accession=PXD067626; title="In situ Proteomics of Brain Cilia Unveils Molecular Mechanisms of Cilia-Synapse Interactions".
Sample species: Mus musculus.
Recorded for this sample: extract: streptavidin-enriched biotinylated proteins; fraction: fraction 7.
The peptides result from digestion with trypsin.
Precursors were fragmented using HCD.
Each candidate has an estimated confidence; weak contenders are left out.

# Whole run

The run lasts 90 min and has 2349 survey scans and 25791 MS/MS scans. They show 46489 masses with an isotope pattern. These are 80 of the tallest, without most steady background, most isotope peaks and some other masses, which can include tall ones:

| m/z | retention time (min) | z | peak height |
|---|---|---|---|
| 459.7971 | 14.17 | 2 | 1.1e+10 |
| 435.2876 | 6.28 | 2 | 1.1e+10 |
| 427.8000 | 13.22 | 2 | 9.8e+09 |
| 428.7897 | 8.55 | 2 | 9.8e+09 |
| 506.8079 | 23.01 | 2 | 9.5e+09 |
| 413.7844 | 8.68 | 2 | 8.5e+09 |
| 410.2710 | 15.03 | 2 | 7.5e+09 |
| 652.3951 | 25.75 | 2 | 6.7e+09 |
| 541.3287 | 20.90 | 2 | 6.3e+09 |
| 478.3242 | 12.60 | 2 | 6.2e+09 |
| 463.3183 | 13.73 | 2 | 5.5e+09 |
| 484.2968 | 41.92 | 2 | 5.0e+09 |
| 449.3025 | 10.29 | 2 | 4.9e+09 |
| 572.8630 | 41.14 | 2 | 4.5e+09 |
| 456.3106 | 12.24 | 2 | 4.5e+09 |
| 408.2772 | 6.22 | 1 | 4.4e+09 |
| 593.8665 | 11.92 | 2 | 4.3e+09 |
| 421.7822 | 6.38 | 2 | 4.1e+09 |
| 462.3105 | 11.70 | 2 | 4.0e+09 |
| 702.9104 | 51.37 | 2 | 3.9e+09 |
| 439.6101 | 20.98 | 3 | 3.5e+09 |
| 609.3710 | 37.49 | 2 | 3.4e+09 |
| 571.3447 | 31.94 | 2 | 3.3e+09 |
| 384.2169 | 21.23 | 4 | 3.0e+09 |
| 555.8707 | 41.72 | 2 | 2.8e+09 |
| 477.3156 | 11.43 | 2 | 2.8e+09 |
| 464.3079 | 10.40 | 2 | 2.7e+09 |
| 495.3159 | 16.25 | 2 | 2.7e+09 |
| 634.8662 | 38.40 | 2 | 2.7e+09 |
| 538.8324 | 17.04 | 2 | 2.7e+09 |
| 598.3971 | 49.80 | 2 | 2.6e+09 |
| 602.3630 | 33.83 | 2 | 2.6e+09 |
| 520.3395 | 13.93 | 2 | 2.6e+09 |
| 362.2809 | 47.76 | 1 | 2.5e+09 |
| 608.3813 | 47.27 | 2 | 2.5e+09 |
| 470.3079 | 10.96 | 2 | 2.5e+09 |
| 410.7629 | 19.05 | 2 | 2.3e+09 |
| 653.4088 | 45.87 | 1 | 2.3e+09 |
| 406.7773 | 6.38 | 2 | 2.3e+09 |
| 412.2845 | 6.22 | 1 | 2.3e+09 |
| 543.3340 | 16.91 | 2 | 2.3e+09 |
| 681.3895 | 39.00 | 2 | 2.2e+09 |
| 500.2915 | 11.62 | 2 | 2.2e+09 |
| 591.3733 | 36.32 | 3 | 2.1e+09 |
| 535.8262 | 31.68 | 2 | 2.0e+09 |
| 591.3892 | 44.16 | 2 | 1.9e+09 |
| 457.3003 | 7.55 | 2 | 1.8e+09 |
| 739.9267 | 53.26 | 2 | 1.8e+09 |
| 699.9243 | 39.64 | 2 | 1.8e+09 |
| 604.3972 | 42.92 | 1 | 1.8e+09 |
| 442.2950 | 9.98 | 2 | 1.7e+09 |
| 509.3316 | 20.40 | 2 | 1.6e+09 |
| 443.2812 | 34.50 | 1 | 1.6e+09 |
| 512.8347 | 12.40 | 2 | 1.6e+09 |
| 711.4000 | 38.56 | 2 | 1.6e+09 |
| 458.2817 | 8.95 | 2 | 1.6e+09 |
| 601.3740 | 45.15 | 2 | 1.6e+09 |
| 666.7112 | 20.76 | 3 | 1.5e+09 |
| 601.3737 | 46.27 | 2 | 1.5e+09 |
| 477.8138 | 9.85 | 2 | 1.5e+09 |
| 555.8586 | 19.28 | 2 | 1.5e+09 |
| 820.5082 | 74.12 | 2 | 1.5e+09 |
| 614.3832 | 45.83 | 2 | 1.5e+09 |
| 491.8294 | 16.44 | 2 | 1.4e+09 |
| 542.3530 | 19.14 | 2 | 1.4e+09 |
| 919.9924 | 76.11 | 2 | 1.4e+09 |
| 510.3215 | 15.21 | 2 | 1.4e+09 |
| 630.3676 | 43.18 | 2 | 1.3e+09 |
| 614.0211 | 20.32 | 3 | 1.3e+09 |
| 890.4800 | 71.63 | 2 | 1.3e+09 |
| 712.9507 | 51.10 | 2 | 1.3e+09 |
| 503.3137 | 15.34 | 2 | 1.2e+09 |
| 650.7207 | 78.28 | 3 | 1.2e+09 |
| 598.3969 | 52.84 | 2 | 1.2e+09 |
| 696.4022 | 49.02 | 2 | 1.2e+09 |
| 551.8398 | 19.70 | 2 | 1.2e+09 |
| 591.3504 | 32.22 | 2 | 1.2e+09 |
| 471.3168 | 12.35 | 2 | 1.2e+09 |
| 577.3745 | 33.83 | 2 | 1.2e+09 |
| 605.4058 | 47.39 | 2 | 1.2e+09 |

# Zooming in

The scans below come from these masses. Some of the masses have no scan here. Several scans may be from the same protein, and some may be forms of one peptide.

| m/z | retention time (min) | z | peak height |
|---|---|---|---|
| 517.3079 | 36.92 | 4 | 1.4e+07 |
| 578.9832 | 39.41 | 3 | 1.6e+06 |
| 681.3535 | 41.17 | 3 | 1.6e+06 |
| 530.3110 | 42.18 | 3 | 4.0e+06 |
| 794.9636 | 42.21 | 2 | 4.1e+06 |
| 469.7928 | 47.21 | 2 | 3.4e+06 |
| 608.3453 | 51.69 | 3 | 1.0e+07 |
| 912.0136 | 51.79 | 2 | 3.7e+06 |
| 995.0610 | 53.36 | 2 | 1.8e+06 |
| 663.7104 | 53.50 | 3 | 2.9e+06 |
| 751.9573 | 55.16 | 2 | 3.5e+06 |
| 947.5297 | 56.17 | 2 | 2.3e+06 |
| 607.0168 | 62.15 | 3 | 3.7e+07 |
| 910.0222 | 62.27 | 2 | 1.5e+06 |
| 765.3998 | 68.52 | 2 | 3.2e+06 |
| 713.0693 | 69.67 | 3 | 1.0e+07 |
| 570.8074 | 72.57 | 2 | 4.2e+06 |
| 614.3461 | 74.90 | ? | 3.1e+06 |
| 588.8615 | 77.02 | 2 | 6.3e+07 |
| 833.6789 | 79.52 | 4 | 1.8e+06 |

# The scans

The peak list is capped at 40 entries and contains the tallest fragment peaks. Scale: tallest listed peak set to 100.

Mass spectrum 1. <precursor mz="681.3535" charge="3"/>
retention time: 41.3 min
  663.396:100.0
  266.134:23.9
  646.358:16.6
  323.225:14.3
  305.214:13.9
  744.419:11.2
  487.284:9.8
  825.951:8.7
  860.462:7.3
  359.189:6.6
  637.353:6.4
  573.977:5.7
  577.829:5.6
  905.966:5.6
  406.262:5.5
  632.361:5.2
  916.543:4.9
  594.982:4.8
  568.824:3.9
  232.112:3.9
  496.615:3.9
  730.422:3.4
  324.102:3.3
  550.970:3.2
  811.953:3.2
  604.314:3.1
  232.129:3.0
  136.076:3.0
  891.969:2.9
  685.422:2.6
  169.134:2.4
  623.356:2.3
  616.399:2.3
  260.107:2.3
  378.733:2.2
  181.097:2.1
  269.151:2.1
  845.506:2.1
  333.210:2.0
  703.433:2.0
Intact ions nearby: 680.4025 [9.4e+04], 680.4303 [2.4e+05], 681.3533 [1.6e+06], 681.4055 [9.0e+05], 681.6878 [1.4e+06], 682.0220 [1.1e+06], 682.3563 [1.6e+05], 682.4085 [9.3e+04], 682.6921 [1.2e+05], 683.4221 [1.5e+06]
Marked peaks: y2 (232.13), b1 (406.26), b3 (616.40), b4 (703.43), b6 (845.51), b7 (916.54), b9^2 (577.83), b10^2 (646.36), b12^2 (744.42), b13^2 (825.95), b14^2 (905.97), b4-H2O (685.42), b9-H2O^2 (568.82), b10-H2O^2 (637.35), Y immonium (136.08), whole tag (305.21)
Putative peptide: [+304.2071]-TPLSAAAHTHPVYC[+57.0215]VN (0.99)
From: Cytoplasmic dynein 1 intermediate chain 1 (Dync1i1, O88485) (or a close relative)

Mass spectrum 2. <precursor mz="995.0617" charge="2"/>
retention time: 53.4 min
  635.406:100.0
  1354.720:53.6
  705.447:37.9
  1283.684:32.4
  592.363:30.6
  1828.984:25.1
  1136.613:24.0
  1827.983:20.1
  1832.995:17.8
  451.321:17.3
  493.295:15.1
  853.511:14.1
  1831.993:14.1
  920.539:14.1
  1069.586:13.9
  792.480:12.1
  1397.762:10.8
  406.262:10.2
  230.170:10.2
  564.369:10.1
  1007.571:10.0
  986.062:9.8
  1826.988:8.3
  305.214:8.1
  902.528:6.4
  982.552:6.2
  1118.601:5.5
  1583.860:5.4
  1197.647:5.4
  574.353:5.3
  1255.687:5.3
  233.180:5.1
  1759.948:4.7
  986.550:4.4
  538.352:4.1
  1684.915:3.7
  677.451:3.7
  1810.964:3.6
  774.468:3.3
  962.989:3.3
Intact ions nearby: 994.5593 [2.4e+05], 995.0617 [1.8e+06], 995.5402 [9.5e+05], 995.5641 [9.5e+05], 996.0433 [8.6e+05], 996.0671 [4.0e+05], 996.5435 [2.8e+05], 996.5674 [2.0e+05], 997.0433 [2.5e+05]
Marked peaks: y1 (451.32), y2 (538.35), y3 (635.41), y5 (853.51), y6 (982.55), y7 (1069.59), y8 (1197.65), y10 (1397.76), y12 (1583.86), b1 (406.26), b2 (493.30), b3 (592.36), b4 (705.45), b5 (792.48), b6 (920.54), b7 (1007.57), b8 (1136.61), b9 (1283.68), b10 (1354.72), b3-H2O (574.35), b5-H2O (774.47), b6-H2O (902.53), b8-H2O (1118.60), a3 (564.37), a4 (677.45), a9 (1255.69), precursor-H2O^2 (986.06), precursor-NH3^2 (986.55), whole tag (305.21)
Putative peptide: [+304.2071]-TSVISQSEFAPSK[+304.2071] (0.99)
From: Anillin (Anln, Q8K298)

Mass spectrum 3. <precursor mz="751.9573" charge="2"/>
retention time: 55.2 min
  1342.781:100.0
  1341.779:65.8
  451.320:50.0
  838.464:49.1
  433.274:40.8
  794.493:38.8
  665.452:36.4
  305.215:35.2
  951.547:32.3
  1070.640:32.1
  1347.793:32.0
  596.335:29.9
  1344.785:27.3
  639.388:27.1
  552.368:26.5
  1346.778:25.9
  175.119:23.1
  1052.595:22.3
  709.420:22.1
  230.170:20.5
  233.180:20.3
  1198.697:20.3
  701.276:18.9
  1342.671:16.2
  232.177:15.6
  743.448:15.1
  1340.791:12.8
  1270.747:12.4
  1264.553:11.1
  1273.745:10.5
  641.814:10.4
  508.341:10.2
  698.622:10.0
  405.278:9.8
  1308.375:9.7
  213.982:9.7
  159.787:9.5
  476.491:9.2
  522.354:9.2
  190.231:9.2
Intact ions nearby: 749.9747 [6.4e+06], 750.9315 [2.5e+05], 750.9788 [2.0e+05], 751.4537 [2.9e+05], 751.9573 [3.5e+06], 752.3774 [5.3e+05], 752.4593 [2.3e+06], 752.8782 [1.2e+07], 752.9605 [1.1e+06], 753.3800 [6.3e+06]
Marked peaks: y1 (451.32), y2 (552.37), y3 (665.45), y4 (794.49), y6 (1070.64), b1 (433.27), b2 (596.34), b3 (709.42), b4 (838.46), b5 (951.55), b6 (1052.60), a1 (405.28), precursor-NH3^2 (743.45), whole tag (305.22)
Putative peptide: [+304.2071]-QYLELTK[+304.2071] (0.99)
From: von Willebrand factor A domain-containing protein 8 (Vwa8, Q8CC88)

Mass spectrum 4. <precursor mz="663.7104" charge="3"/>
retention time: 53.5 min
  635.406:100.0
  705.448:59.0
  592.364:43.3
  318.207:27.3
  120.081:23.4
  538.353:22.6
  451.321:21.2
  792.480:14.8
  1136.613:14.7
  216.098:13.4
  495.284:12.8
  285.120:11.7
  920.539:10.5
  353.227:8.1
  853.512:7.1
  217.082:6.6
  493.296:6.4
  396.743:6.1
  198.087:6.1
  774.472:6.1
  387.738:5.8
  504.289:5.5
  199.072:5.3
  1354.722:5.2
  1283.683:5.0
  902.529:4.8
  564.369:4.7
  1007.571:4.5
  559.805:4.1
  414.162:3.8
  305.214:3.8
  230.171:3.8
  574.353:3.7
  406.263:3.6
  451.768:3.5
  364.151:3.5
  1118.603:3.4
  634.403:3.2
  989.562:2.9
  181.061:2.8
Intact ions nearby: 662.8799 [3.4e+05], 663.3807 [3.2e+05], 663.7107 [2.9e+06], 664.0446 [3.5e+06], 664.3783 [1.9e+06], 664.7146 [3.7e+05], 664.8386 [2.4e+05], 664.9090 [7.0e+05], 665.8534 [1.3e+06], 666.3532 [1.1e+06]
The same neutral mass as scan 2, at another charge and at about the same time. Recurring here: that scan's b7, b8, b9, b10, y1, y2, y3 and y5.
Marked peaks: y1 (451.32), y2 (538.35), y3 (635.41), y3^2 (318.21), y5 (853.51), b1 (406.26), b2 (493.30), b3 (592.36), b4 (705.45), b5 (792.48), b6 (920.54), b7 (1007.57), b8 (1136.61), b9 (1283.68), b10 (1354.72), b3-H2O (574.35), b5-H2O (774.47), b6-H2O (902.53), b7-H2O (989.56), b8-H2O (1118.60), a3 (564.37), SQ-H2O internal (198.09), SE-H2O internal (199.07), SQ internal (216.10), SE internal (217.08), SEF internal (364.15), F immonium (120.08), whole tag (305.21)
Putative peptide: [+304.2071]-TSVISQSEFAPSK[+304.2071] (0.99)
From: Anillin (Anln, Q8K298)

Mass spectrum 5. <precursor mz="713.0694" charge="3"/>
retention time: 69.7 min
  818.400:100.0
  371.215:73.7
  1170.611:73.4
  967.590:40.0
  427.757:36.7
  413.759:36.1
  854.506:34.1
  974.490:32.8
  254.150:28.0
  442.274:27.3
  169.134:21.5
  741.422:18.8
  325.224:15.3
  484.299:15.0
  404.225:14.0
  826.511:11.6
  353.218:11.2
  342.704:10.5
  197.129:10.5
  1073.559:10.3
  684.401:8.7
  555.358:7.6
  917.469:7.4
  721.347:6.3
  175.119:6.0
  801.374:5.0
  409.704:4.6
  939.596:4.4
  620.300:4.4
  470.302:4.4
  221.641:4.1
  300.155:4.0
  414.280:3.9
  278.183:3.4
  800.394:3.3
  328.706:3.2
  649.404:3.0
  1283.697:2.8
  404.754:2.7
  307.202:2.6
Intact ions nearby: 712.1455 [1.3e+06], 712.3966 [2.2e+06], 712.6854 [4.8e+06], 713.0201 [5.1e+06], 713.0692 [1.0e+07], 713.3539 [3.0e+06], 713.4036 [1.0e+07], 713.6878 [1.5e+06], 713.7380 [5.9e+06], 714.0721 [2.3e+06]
Marked peaks: y1 (175.12), y3 (404.23), y5 (620.30), y6 (721.35), y7 (818.40), y7^2 (409.70), y8 (917.47), y9 (974.49), y10 (1073.56), y11 (1170.61), y12 (1283.70), b1 (442.27), b1^2 (221.64), b2 (555.36), b2^2 (278.18), b3 (684.40), b3^2 (342.70), b4 (741.42), b4^2 (371.22), b5 (854.51), b5^2 (427.76), b6 (967.59), b6^2 (484.30), y7-H2O (800.39), y7-NH3 (801.37), a1 (414.28), a5 (826.51), a6 (939.60), PV-CO internal (169.13), PV internal (197.13), PVG internal (254.15), LEG internal (300.16), PVGV internal (353.22)
Putative peptide: [+304.2071]-HLEGLLPVGVPTTDTQR (0.99)
From: Sodium-coupled neutral amino acid transporter 3 (Slc38a3, Q9DCP2)

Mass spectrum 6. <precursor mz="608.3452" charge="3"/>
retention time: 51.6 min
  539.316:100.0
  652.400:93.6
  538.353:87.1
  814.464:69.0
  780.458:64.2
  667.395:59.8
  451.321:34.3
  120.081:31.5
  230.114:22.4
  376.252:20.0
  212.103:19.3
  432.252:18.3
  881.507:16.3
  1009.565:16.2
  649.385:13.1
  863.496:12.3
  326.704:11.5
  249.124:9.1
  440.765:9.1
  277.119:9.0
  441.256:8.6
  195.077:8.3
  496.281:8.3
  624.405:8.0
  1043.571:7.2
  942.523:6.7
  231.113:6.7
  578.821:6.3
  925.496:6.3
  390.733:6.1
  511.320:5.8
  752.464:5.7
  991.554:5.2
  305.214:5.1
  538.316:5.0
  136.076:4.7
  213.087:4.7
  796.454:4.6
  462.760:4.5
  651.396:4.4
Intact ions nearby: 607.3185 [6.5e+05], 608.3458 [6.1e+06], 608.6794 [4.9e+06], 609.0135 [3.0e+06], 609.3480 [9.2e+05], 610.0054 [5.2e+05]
Marked peaks: y1 (451.32), y2 (538.35), y3 (667.40), y4 (814.46), y5 (942.52), y6 (1043.57), b1 (376.25), b2 (539.32), b3 (652.40), b4 (780.46), b5 (881.51), b6 (1009.57), y3-H2O (649.39), y4-H2O (796.45), y5-NH3 (925.50), y5-H2O^2 (462.76), b5-H2O (863.50), b6-H2O (991.55), a2 (511.32), a3 (624.41), a4 (752.46), QT-H2O internal (212.10), QT internal (230.11), FE-CO internal (249.12), FE internal (277.12), F immonium (120.08), Y immonium (136.08), whole tag (305.21)
Putative peptide: [+304.2071]-AYIQTQFESK[+304.2071] (0.99)
From: Guanine nucleotide-binding protein G(o) subunit alpha (Gnao1, P18872)

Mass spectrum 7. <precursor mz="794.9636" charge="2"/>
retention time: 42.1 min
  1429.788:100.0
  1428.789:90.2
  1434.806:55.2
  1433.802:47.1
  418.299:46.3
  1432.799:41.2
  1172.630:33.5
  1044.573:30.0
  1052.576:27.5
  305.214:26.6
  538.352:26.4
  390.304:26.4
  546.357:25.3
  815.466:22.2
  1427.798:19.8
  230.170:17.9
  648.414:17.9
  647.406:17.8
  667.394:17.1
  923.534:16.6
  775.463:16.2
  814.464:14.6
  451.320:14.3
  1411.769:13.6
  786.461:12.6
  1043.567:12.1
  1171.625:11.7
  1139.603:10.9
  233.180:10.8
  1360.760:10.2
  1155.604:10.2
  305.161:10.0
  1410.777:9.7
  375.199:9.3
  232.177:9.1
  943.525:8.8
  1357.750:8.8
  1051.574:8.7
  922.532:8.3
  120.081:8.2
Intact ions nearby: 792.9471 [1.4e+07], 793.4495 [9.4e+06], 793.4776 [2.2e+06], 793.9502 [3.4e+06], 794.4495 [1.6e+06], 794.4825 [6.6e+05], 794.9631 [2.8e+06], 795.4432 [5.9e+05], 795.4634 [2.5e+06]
Relative to scan 6, this peptide measures about 234.10 Da lighter. The peaks in common include that scan's y1, y2, y3, y4 and y6. Moved by the same mass: that scan's b3 to 418.30 (b1 here), b4 to 546.36 (b2 here), b5 to 647.41 (b3 here), b6 to 775.46 (b4 here).
Marked peaks: y1 (451.32), y2 (538.35), y3 (667.39), y4 (814.46), y6 (1043.57), y7 (1171.63), b1 (418.30), b2 (546.36), b3 (647.41), b4 (775.46), b5 (922.53), b6 (1051.57), a1 (390.30), F immonium (120.08), whole tag (305.21)
Putative peptide: [+304.2071]-IQTQFESK[+304.2071] (0.99)
From: Guanine nucleotide-binding protein G(o) subunit alpha (Gnao1, P18872)

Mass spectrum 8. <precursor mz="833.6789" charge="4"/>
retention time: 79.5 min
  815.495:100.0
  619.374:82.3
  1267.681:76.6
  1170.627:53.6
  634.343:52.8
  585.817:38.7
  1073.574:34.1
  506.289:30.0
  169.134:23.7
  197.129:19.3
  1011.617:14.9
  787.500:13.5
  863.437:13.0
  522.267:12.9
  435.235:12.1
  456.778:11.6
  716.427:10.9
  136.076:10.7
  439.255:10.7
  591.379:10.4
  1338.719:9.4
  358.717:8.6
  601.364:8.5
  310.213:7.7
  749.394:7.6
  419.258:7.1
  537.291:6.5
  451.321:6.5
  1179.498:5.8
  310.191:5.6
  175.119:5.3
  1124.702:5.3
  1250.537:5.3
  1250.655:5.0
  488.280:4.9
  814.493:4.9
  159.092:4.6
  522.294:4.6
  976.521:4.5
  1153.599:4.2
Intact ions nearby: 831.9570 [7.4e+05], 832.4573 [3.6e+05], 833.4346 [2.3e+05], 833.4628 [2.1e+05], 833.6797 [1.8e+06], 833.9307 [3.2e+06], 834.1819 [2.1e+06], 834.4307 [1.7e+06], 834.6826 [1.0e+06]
Marked peaks: y1 (175.12), y3 (435.24), y4 (522.27), y6 (749.39), y7 (863.44), y8 (976.52), y9 (1073.57), y9^2 (537.29), y10 (1170.63), y10^2 (585.82), y11 (1267.68), y11^2 (634.34), y12 (1338.72), b1 (419.26), b2 (506.29), b3 (619.37), b4 (716.43), b5 (815.50), b7 (1011.62), b8 (1124.70), y10-NH3 (1153.60), y11-NH3 (1250.66), b2-H2O (488.28), b3-H2O (601.36), a3 (591.38), a5 (787.50), PV-CO internal (169.13), PV internal (197.13), LPV internal (310.21), PVLE internal (439.26), Y immonium (136.08)
Putative peptide: [+304.2071]-NSLPVPVLETYNSC[+57.0215]DAPPPLNNLSPYR (0.99)
From: Actin-binding protein WASF2 (Wasf2, Q8BH43)

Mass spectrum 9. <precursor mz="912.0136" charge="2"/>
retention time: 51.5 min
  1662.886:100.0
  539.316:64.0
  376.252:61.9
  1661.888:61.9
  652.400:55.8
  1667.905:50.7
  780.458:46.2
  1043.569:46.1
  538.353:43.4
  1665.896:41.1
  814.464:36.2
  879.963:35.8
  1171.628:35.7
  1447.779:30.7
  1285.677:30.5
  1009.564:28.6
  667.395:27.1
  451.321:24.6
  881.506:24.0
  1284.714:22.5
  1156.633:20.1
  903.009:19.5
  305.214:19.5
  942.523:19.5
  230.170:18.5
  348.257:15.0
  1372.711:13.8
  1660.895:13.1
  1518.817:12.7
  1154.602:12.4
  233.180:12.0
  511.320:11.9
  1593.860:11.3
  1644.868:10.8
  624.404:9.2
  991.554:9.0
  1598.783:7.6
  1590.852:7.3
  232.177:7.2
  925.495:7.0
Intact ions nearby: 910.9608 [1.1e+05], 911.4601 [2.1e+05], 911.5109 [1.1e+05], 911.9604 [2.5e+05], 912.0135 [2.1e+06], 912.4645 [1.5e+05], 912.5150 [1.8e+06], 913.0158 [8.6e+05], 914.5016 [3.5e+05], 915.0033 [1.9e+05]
Same neutral mass as scan 6, at another charge and at about the same time. The peaks in common include that scan's b5, b6, y1, y2, y3, y4, y5 and y6.
Marked peaks: y1 (451.32), y2 (538.35), y3 (667.40), y4 (814.46), y5 (942.52), y6 (1043.57), y7 (1171.63), y8 (1284.71), y9 (1447.78), b1 (376.25), b2 (539.32), b3 (652.40), b4 (780.46), b5 (881.51), b6 (1009.56), b7 (1156.63), b8 (1285.68), b9 (1372.71), y5-NH3 (925.50), y7-NH3 (1154.60), b6-H2O (991.55), a1 (348.26), a2 (511.32), a3 (624.40), precursor-H2O^2 (903.01), whole tag (305.21)
Putative peptide: [+304.2071]-AYIQTQFESK[+304.2071] (0.99)
From: Guanine nucleotide-binding protein G(o) subunit alpha (Gnao1, P18872)

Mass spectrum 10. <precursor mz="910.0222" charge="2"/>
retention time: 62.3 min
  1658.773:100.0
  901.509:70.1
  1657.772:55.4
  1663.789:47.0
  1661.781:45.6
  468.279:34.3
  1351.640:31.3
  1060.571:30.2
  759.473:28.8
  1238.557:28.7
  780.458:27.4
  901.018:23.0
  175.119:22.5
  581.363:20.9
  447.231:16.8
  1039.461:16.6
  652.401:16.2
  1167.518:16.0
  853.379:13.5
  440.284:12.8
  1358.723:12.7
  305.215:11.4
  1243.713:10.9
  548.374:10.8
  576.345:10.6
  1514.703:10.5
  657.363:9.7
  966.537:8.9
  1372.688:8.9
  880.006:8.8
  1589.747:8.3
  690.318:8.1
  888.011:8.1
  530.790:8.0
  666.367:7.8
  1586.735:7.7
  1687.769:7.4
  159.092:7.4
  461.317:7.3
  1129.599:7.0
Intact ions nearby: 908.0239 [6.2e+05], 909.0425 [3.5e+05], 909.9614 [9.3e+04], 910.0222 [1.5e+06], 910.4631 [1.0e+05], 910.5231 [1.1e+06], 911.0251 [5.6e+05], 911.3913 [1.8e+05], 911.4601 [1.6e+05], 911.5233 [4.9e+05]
Marked peaks: y1 (175.12), y7 (759.47), y12 (1243.71), y13 (1358.72), b1 (461.32), b2 (576.35), b7 (1060.57), b7^2 (530.79), b10^2 (666.37), b10-H2O^2 (657.36), precursor-H2O^2 (901.02), precursor-NH3^2 (901.51), whole tag (305.22)
Putative peptide: [+304.2071]-RDVVGNDVATILSR (0.90)
From: Actin-binding protein WASF2 (Wasf2, Q8BH43)

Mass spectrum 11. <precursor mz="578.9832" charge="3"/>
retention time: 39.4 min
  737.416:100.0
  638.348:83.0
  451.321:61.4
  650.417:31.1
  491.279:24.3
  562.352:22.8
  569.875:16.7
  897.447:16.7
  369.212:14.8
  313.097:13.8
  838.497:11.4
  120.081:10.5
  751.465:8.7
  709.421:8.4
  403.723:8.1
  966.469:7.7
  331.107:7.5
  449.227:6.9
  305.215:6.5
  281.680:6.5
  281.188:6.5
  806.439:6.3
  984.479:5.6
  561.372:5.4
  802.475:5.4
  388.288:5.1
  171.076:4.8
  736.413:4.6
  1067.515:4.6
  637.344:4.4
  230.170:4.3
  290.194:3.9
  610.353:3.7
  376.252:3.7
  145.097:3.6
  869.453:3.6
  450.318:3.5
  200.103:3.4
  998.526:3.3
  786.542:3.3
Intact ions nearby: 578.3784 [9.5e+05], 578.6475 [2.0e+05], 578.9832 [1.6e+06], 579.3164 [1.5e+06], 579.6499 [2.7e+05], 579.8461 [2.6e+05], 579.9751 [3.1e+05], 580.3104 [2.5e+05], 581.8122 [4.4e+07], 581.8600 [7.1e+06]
Marked peaks: y1 (451.32), y2^2 (290.19), y3 (650.42), y4 (751.47), y5 (838.50), y6 (998.53), b1 (376.25), b2 (491.28), b3 (638.35), b4 (737.42), b5 (897.45), b6 (984.48), y2-H2O (561.37), y2-NH3 (562.35), y2-NH3^2 (281.68), b6-H2O (966.47), b7-H2O (1067.52), a3 (610.35), a4 (709.42), a5 (869.45), AQ internal (200.10), F immonium (120.08), whole tag (305.22)
Putative peptide: [+304.2071]-ADFVC[+57.0215]STAQK[+304.2071] (0.99)
From: Anillin (Anln, Q8K298)

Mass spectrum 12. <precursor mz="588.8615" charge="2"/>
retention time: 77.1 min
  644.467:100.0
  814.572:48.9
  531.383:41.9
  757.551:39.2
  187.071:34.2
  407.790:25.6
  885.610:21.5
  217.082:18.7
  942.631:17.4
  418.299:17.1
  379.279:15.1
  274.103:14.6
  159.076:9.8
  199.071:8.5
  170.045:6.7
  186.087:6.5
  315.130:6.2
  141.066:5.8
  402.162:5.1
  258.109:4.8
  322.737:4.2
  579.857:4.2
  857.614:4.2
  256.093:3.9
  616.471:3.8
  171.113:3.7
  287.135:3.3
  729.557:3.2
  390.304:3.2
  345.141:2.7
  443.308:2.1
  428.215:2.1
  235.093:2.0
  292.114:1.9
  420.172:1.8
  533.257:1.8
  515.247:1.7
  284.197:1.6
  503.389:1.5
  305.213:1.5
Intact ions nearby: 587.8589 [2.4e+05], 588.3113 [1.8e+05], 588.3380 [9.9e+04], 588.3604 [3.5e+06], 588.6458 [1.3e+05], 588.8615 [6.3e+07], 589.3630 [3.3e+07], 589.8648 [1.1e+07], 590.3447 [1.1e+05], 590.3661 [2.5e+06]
Marked peaks: y2 (235.09), y3 (292.11), y5 (420.17), y6 (533.26), b1 (418.30), b2 (531.38), b3 (644.47), b4 (757.55), b5 (814.57), b6 (885.61), b7 (942.63), y2-H2O (217.08), y3-H2O (274.10), y4-H2O (345.14), y5-H2O (402.16), y6-H2O (515.25), a1 (390.30), a2 (503.39), a3 (616.47), a4 (729.56), a6 (857.61), precursor-H2O^2 (579.86), GE-CO internal (159.08), LG internal (171.11), GAG internal (186.09), GE internal (187.07), AGE internal (258.11), LLG internal (284.20), GAGE internal (315.13), whole tag (305.21)
Putative peptide: [+304.2071]-LLLLGAGES (0.99)
From: Guanine nucleotide-binding protein G(o) subunit alpha (Gnao1, P18872) (or a close relative)

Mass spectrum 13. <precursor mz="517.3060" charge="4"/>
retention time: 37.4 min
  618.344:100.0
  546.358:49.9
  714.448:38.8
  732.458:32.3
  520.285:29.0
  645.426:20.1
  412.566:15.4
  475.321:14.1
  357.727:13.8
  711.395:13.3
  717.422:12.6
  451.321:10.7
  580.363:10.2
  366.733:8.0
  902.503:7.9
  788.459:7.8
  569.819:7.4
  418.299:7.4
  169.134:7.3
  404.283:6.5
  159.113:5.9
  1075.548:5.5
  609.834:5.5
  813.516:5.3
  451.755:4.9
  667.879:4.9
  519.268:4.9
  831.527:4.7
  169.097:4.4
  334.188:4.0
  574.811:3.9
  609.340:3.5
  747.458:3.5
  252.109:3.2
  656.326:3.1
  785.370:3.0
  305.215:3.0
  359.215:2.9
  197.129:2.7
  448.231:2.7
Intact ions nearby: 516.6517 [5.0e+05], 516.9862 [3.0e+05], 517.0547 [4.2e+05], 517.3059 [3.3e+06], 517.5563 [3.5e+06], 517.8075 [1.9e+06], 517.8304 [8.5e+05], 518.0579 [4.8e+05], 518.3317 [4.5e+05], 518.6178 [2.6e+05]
Marked peaks: y1 (451.32), y2 (580.36), y3 (717.42), y3^2 (359.22), y4 (788.46), y5 (902.50), y5^2 (451.76), y6^2 (520.29), y7^2 (569.82), y8^2 (618.34), y8^3 (412.57), y9^2 (667.88), y10^2 (711.40), b1 (418.30), b2 (475.32), b3 (546.36), b4 (645.43), b5 (732.46), b6 (831.53), y8-H2O^2 (609.34), y8-NH3^2 (609.83), b5-H2O (714.45), b6-H2O (813.52), VP-CO internal (169.13), VP internal (197.13), HN internal (252.11), PVH internal (334.19), PVHN internal (448.23), PVHNA internal (519.27), PVHNAH internal (656.33), whole tag (305.22)
Putative peptide: [+304.2071]-IGAVSVPVHNAHEK[+304.2071] (0.99)
From: von Willebrand factor A domain-containing protein 8 (Vwa8, Q8CC88)

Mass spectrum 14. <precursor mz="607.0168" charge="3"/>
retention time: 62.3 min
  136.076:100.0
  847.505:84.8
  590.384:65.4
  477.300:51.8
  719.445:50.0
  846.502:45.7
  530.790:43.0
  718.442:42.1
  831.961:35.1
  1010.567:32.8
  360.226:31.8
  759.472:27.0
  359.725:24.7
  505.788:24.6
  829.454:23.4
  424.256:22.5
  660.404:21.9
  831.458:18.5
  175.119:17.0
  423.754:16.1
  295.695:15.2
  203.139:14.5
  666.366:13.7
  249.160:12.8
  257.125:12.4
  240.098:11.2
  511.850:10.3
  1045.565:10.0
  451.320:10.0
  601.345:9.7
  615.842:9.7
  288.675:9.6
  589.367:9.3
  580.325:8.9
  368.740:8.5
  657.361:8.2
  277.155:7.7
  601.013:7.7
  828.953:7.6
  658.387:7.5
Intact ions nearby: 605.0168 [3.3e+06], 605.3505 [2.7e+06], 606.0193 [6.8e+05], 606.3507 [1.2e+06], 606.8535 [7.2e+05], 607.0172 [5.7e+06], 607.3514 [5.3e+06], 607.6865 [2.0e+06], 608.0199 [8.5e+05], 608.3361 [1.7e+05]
Same neutral mass as scan 10, at another charge and at about the same time. Shared peaks include scan 10's b7^2, b10^2, y1 and y7.
Marked peaks: y1 (175.12), y5 (589.37), y6 (660.40), y7 (759.47), y10 (1045.57), b2^2 (288.68), b7^2 (530.79), b8^2 (580.33), b9^2 (615.84), b10^2 (666.37), b3-NH3 (658.39), b10-H2O^2 (657.36), precursor-H2O^3 (601.01), precursor-NH3^3 (601.35)
Putative peptide: [+304.2071]-RDVVGNDVATILSR (0.99)
From: Actin-binding protein WASF2 (Wasf2, Q8BH43)

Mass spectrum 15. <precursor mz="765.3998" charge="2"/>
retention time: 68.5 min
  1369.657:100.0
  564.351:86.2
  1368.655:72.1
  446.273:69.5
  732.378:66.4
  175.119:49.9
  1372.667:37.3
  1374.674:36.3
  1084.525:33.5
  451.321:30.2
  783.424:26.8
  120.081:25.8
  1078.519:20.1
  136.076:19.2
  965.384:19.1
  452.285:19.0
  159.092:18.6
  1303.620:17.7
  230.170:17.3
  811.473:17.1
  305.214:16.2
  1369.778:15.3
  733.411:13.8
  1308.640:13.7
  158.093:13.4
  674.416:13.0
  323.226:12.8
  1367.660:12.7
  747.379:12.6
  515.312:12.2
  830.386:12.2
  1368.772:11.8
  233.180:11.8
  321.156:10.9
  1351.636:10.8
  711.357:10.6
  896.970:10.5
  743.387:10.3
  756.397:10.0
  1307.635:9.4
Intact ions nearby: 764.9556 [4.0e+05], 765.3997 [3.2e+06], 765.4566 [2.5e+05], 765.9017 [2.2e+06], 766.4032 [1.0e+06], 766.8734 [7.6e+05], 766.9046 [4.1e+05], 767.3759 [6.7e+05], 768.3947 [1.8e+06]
Marked peaks: y1 (175.12), y4 (446.27), y6 (747.38), y9 (1078.52), b1 (452.29), b4 (783.42), b6 (1084.53), y1-NH3 (158.09), precursor-H2O^2 (756.40), F immonium (120.08), W immonium (159.09), whole tag (305.21)
Putative peptide: [+304.2071]-FTTEWDSLAR (0.90)
From: Nesprin-1 (Syne1, Q6ZWR6)

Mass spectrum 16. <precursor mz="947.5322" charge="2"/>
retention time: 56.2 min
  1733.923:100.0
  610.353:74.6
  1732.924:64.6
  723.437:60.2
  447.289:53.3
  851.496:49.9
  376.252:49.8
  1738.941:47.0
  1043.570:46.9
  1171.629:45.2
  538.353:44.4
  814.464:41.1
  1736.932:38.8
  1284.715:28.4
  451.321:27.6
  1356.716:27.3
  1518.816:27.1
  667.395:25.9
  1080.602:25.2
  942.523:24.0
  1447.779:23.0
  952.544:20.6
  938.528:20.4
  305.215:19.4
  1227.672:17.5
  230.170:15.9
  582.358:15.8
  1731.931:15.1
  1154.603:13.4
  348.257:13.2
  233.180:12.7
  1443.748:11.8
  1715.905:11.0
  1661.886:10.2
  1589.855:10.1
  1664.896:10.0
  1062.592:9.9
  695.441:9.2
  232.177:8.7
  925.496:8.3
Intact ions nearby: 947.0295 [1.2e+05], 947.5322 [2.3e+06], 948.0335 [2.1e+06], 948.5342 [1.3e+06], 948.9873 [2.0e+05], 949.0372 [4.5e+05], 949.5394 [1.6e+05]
Against scan 6, this peptide measures about 71.04 Da heavier. Shared peaks include scan 6's b1, y1, y2, y3, y4, y5 and y6. Shifted by that mass: that scan's b2 to 610.35 (b3 here), b3 to 723.44 (b4 here), b4 to 851.50 (b5 here), b5 to 952.54 (b6 here), b6 to 1080.60 (b7 here).
Marked peaks: y1 (451.32), y2 (538.35), y3 (667.40), y4 (814.46), y5 (942.52), y6 (1043.57), y7 (1171.63), y8 (1284.72), y9 (1447.78), y10 (1518.82), b1 (376.25), b2 (447.29), b3 (610.35), b4 (723.44), b5 (851.50), b6 (952.54), b7 (1080.60), b8 (1227.67), b9 (1356.72), b10 (1443.75), y5-NH3 (925.50), y7-NH3 (1154.60), b7-H2O (1062.59), a1 (348.26), a3 (582.36), a4 (695.44), precursor-H2O^2 (938.53), whole tag (305.22)
Putative peptide: [+304.2071]-AAYIQTQFESK[+304.2071] (0.99)
From: Guanine nucleotide-binding protein G(o) subunit alpha (Gnao1, P18872)

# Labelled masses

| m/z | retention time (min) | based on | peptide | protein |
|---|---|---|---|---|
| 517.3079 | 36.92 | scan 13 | [+304.2071]-IGAVSVPVHNAHEK[+304.2071] | Vwa8 |
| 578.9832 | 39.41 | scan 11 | [+304.2071]-ADFVC[+57.0215]STAQK[+304.2071] | Anln |
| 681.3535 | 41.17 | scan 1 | [+304.2071]-TPLSAAAHTHPVYC[+57.0215]VN | Dync1i1 (or a close relative) |
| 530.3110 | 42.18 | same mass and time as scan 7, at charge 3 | [+304.2071]-IQTQFESK[+304.2071] | Gnao1 |
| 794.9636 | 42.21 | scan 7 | [+304.2071]-IQTQFESK[+304.2071] | Gnao1 |
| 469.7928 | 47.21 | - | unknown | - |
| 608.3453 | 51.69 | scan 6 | [+304.2071]-AYIQTQFESK[+304.2071] | Gnao1 |
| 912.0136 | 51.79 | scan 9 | [+304.2071]-AYIQTQFESK[+304.2071] | Gnao1 |
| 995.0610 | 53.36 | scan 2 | [+304.2071]-TSVISQSEFAPSK[+304.2071] | Anln |
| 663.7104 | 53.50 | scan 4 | [+304.2071]-TSVISQSEFAPSK[+304.2071] | Anln |
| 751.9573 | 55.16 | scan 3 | [+304.2071]-QYLELTK[+304.2071] | Vwa8 |
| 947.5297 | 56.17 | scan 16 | [+304.2071]-AAYIQTQFESK[+304.2071] | Gnao1 |
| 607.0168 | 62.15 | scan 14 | [+304.2071]-RDVVGNDVATILSR | Wasf2 |
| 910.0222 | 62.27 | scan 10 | [+304.2071]-RDVVGNDVATILSR | Wasf2 |
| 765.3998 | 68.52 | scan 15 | [+304.2071]-FTTEWDSLAR | Syne1 |
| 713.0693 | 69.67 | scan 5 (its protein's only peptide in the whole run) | [+304.2071]-HLEGLLPVGVPTTDTQR | Slc38a3 (rests on one peptide) |
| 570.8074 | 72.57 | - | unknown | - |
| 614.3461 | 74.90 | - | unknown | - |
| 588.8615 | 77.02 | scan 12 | [+304.2071]-LLLLGAGES | Gnao1 (or a close relative) |
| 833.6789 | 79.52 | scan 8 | [+304.2071]-NSLPVPVLETYNSC[+57.0215]DAPPPLNNLSPYR | Wasf2 |

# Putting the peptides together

- Scans 2, 4 and 11: 2 peptides of Anillin (Anln, Q8K298). These scans cover residues 786-798 and 812-821 of its 1121 residues.
- Scans 3 and 13: 2 peptides of von Willebrand factor A domain-containing protein 8 (Vwa8, Q8CC88). These scans cover residues 121-127 and 732-745 of its 1905 residues.
- Scans 6, 7, 9, 12 and 16: 4 peptides of Guanine nucleotide-binding protein G(o) subunit alpha (Gnao1, P18872). These scans cover residues 36-44 and 301-311 of its 354 residues. 1 of the peptides could also come from a close relative.
- Scans 8, 10 and 14: 2 peptides of Actin-binding protein WASF2 (Wasf2, Q8BH43). These scans cover residues 114-140 and 461-474 of its 497 residues.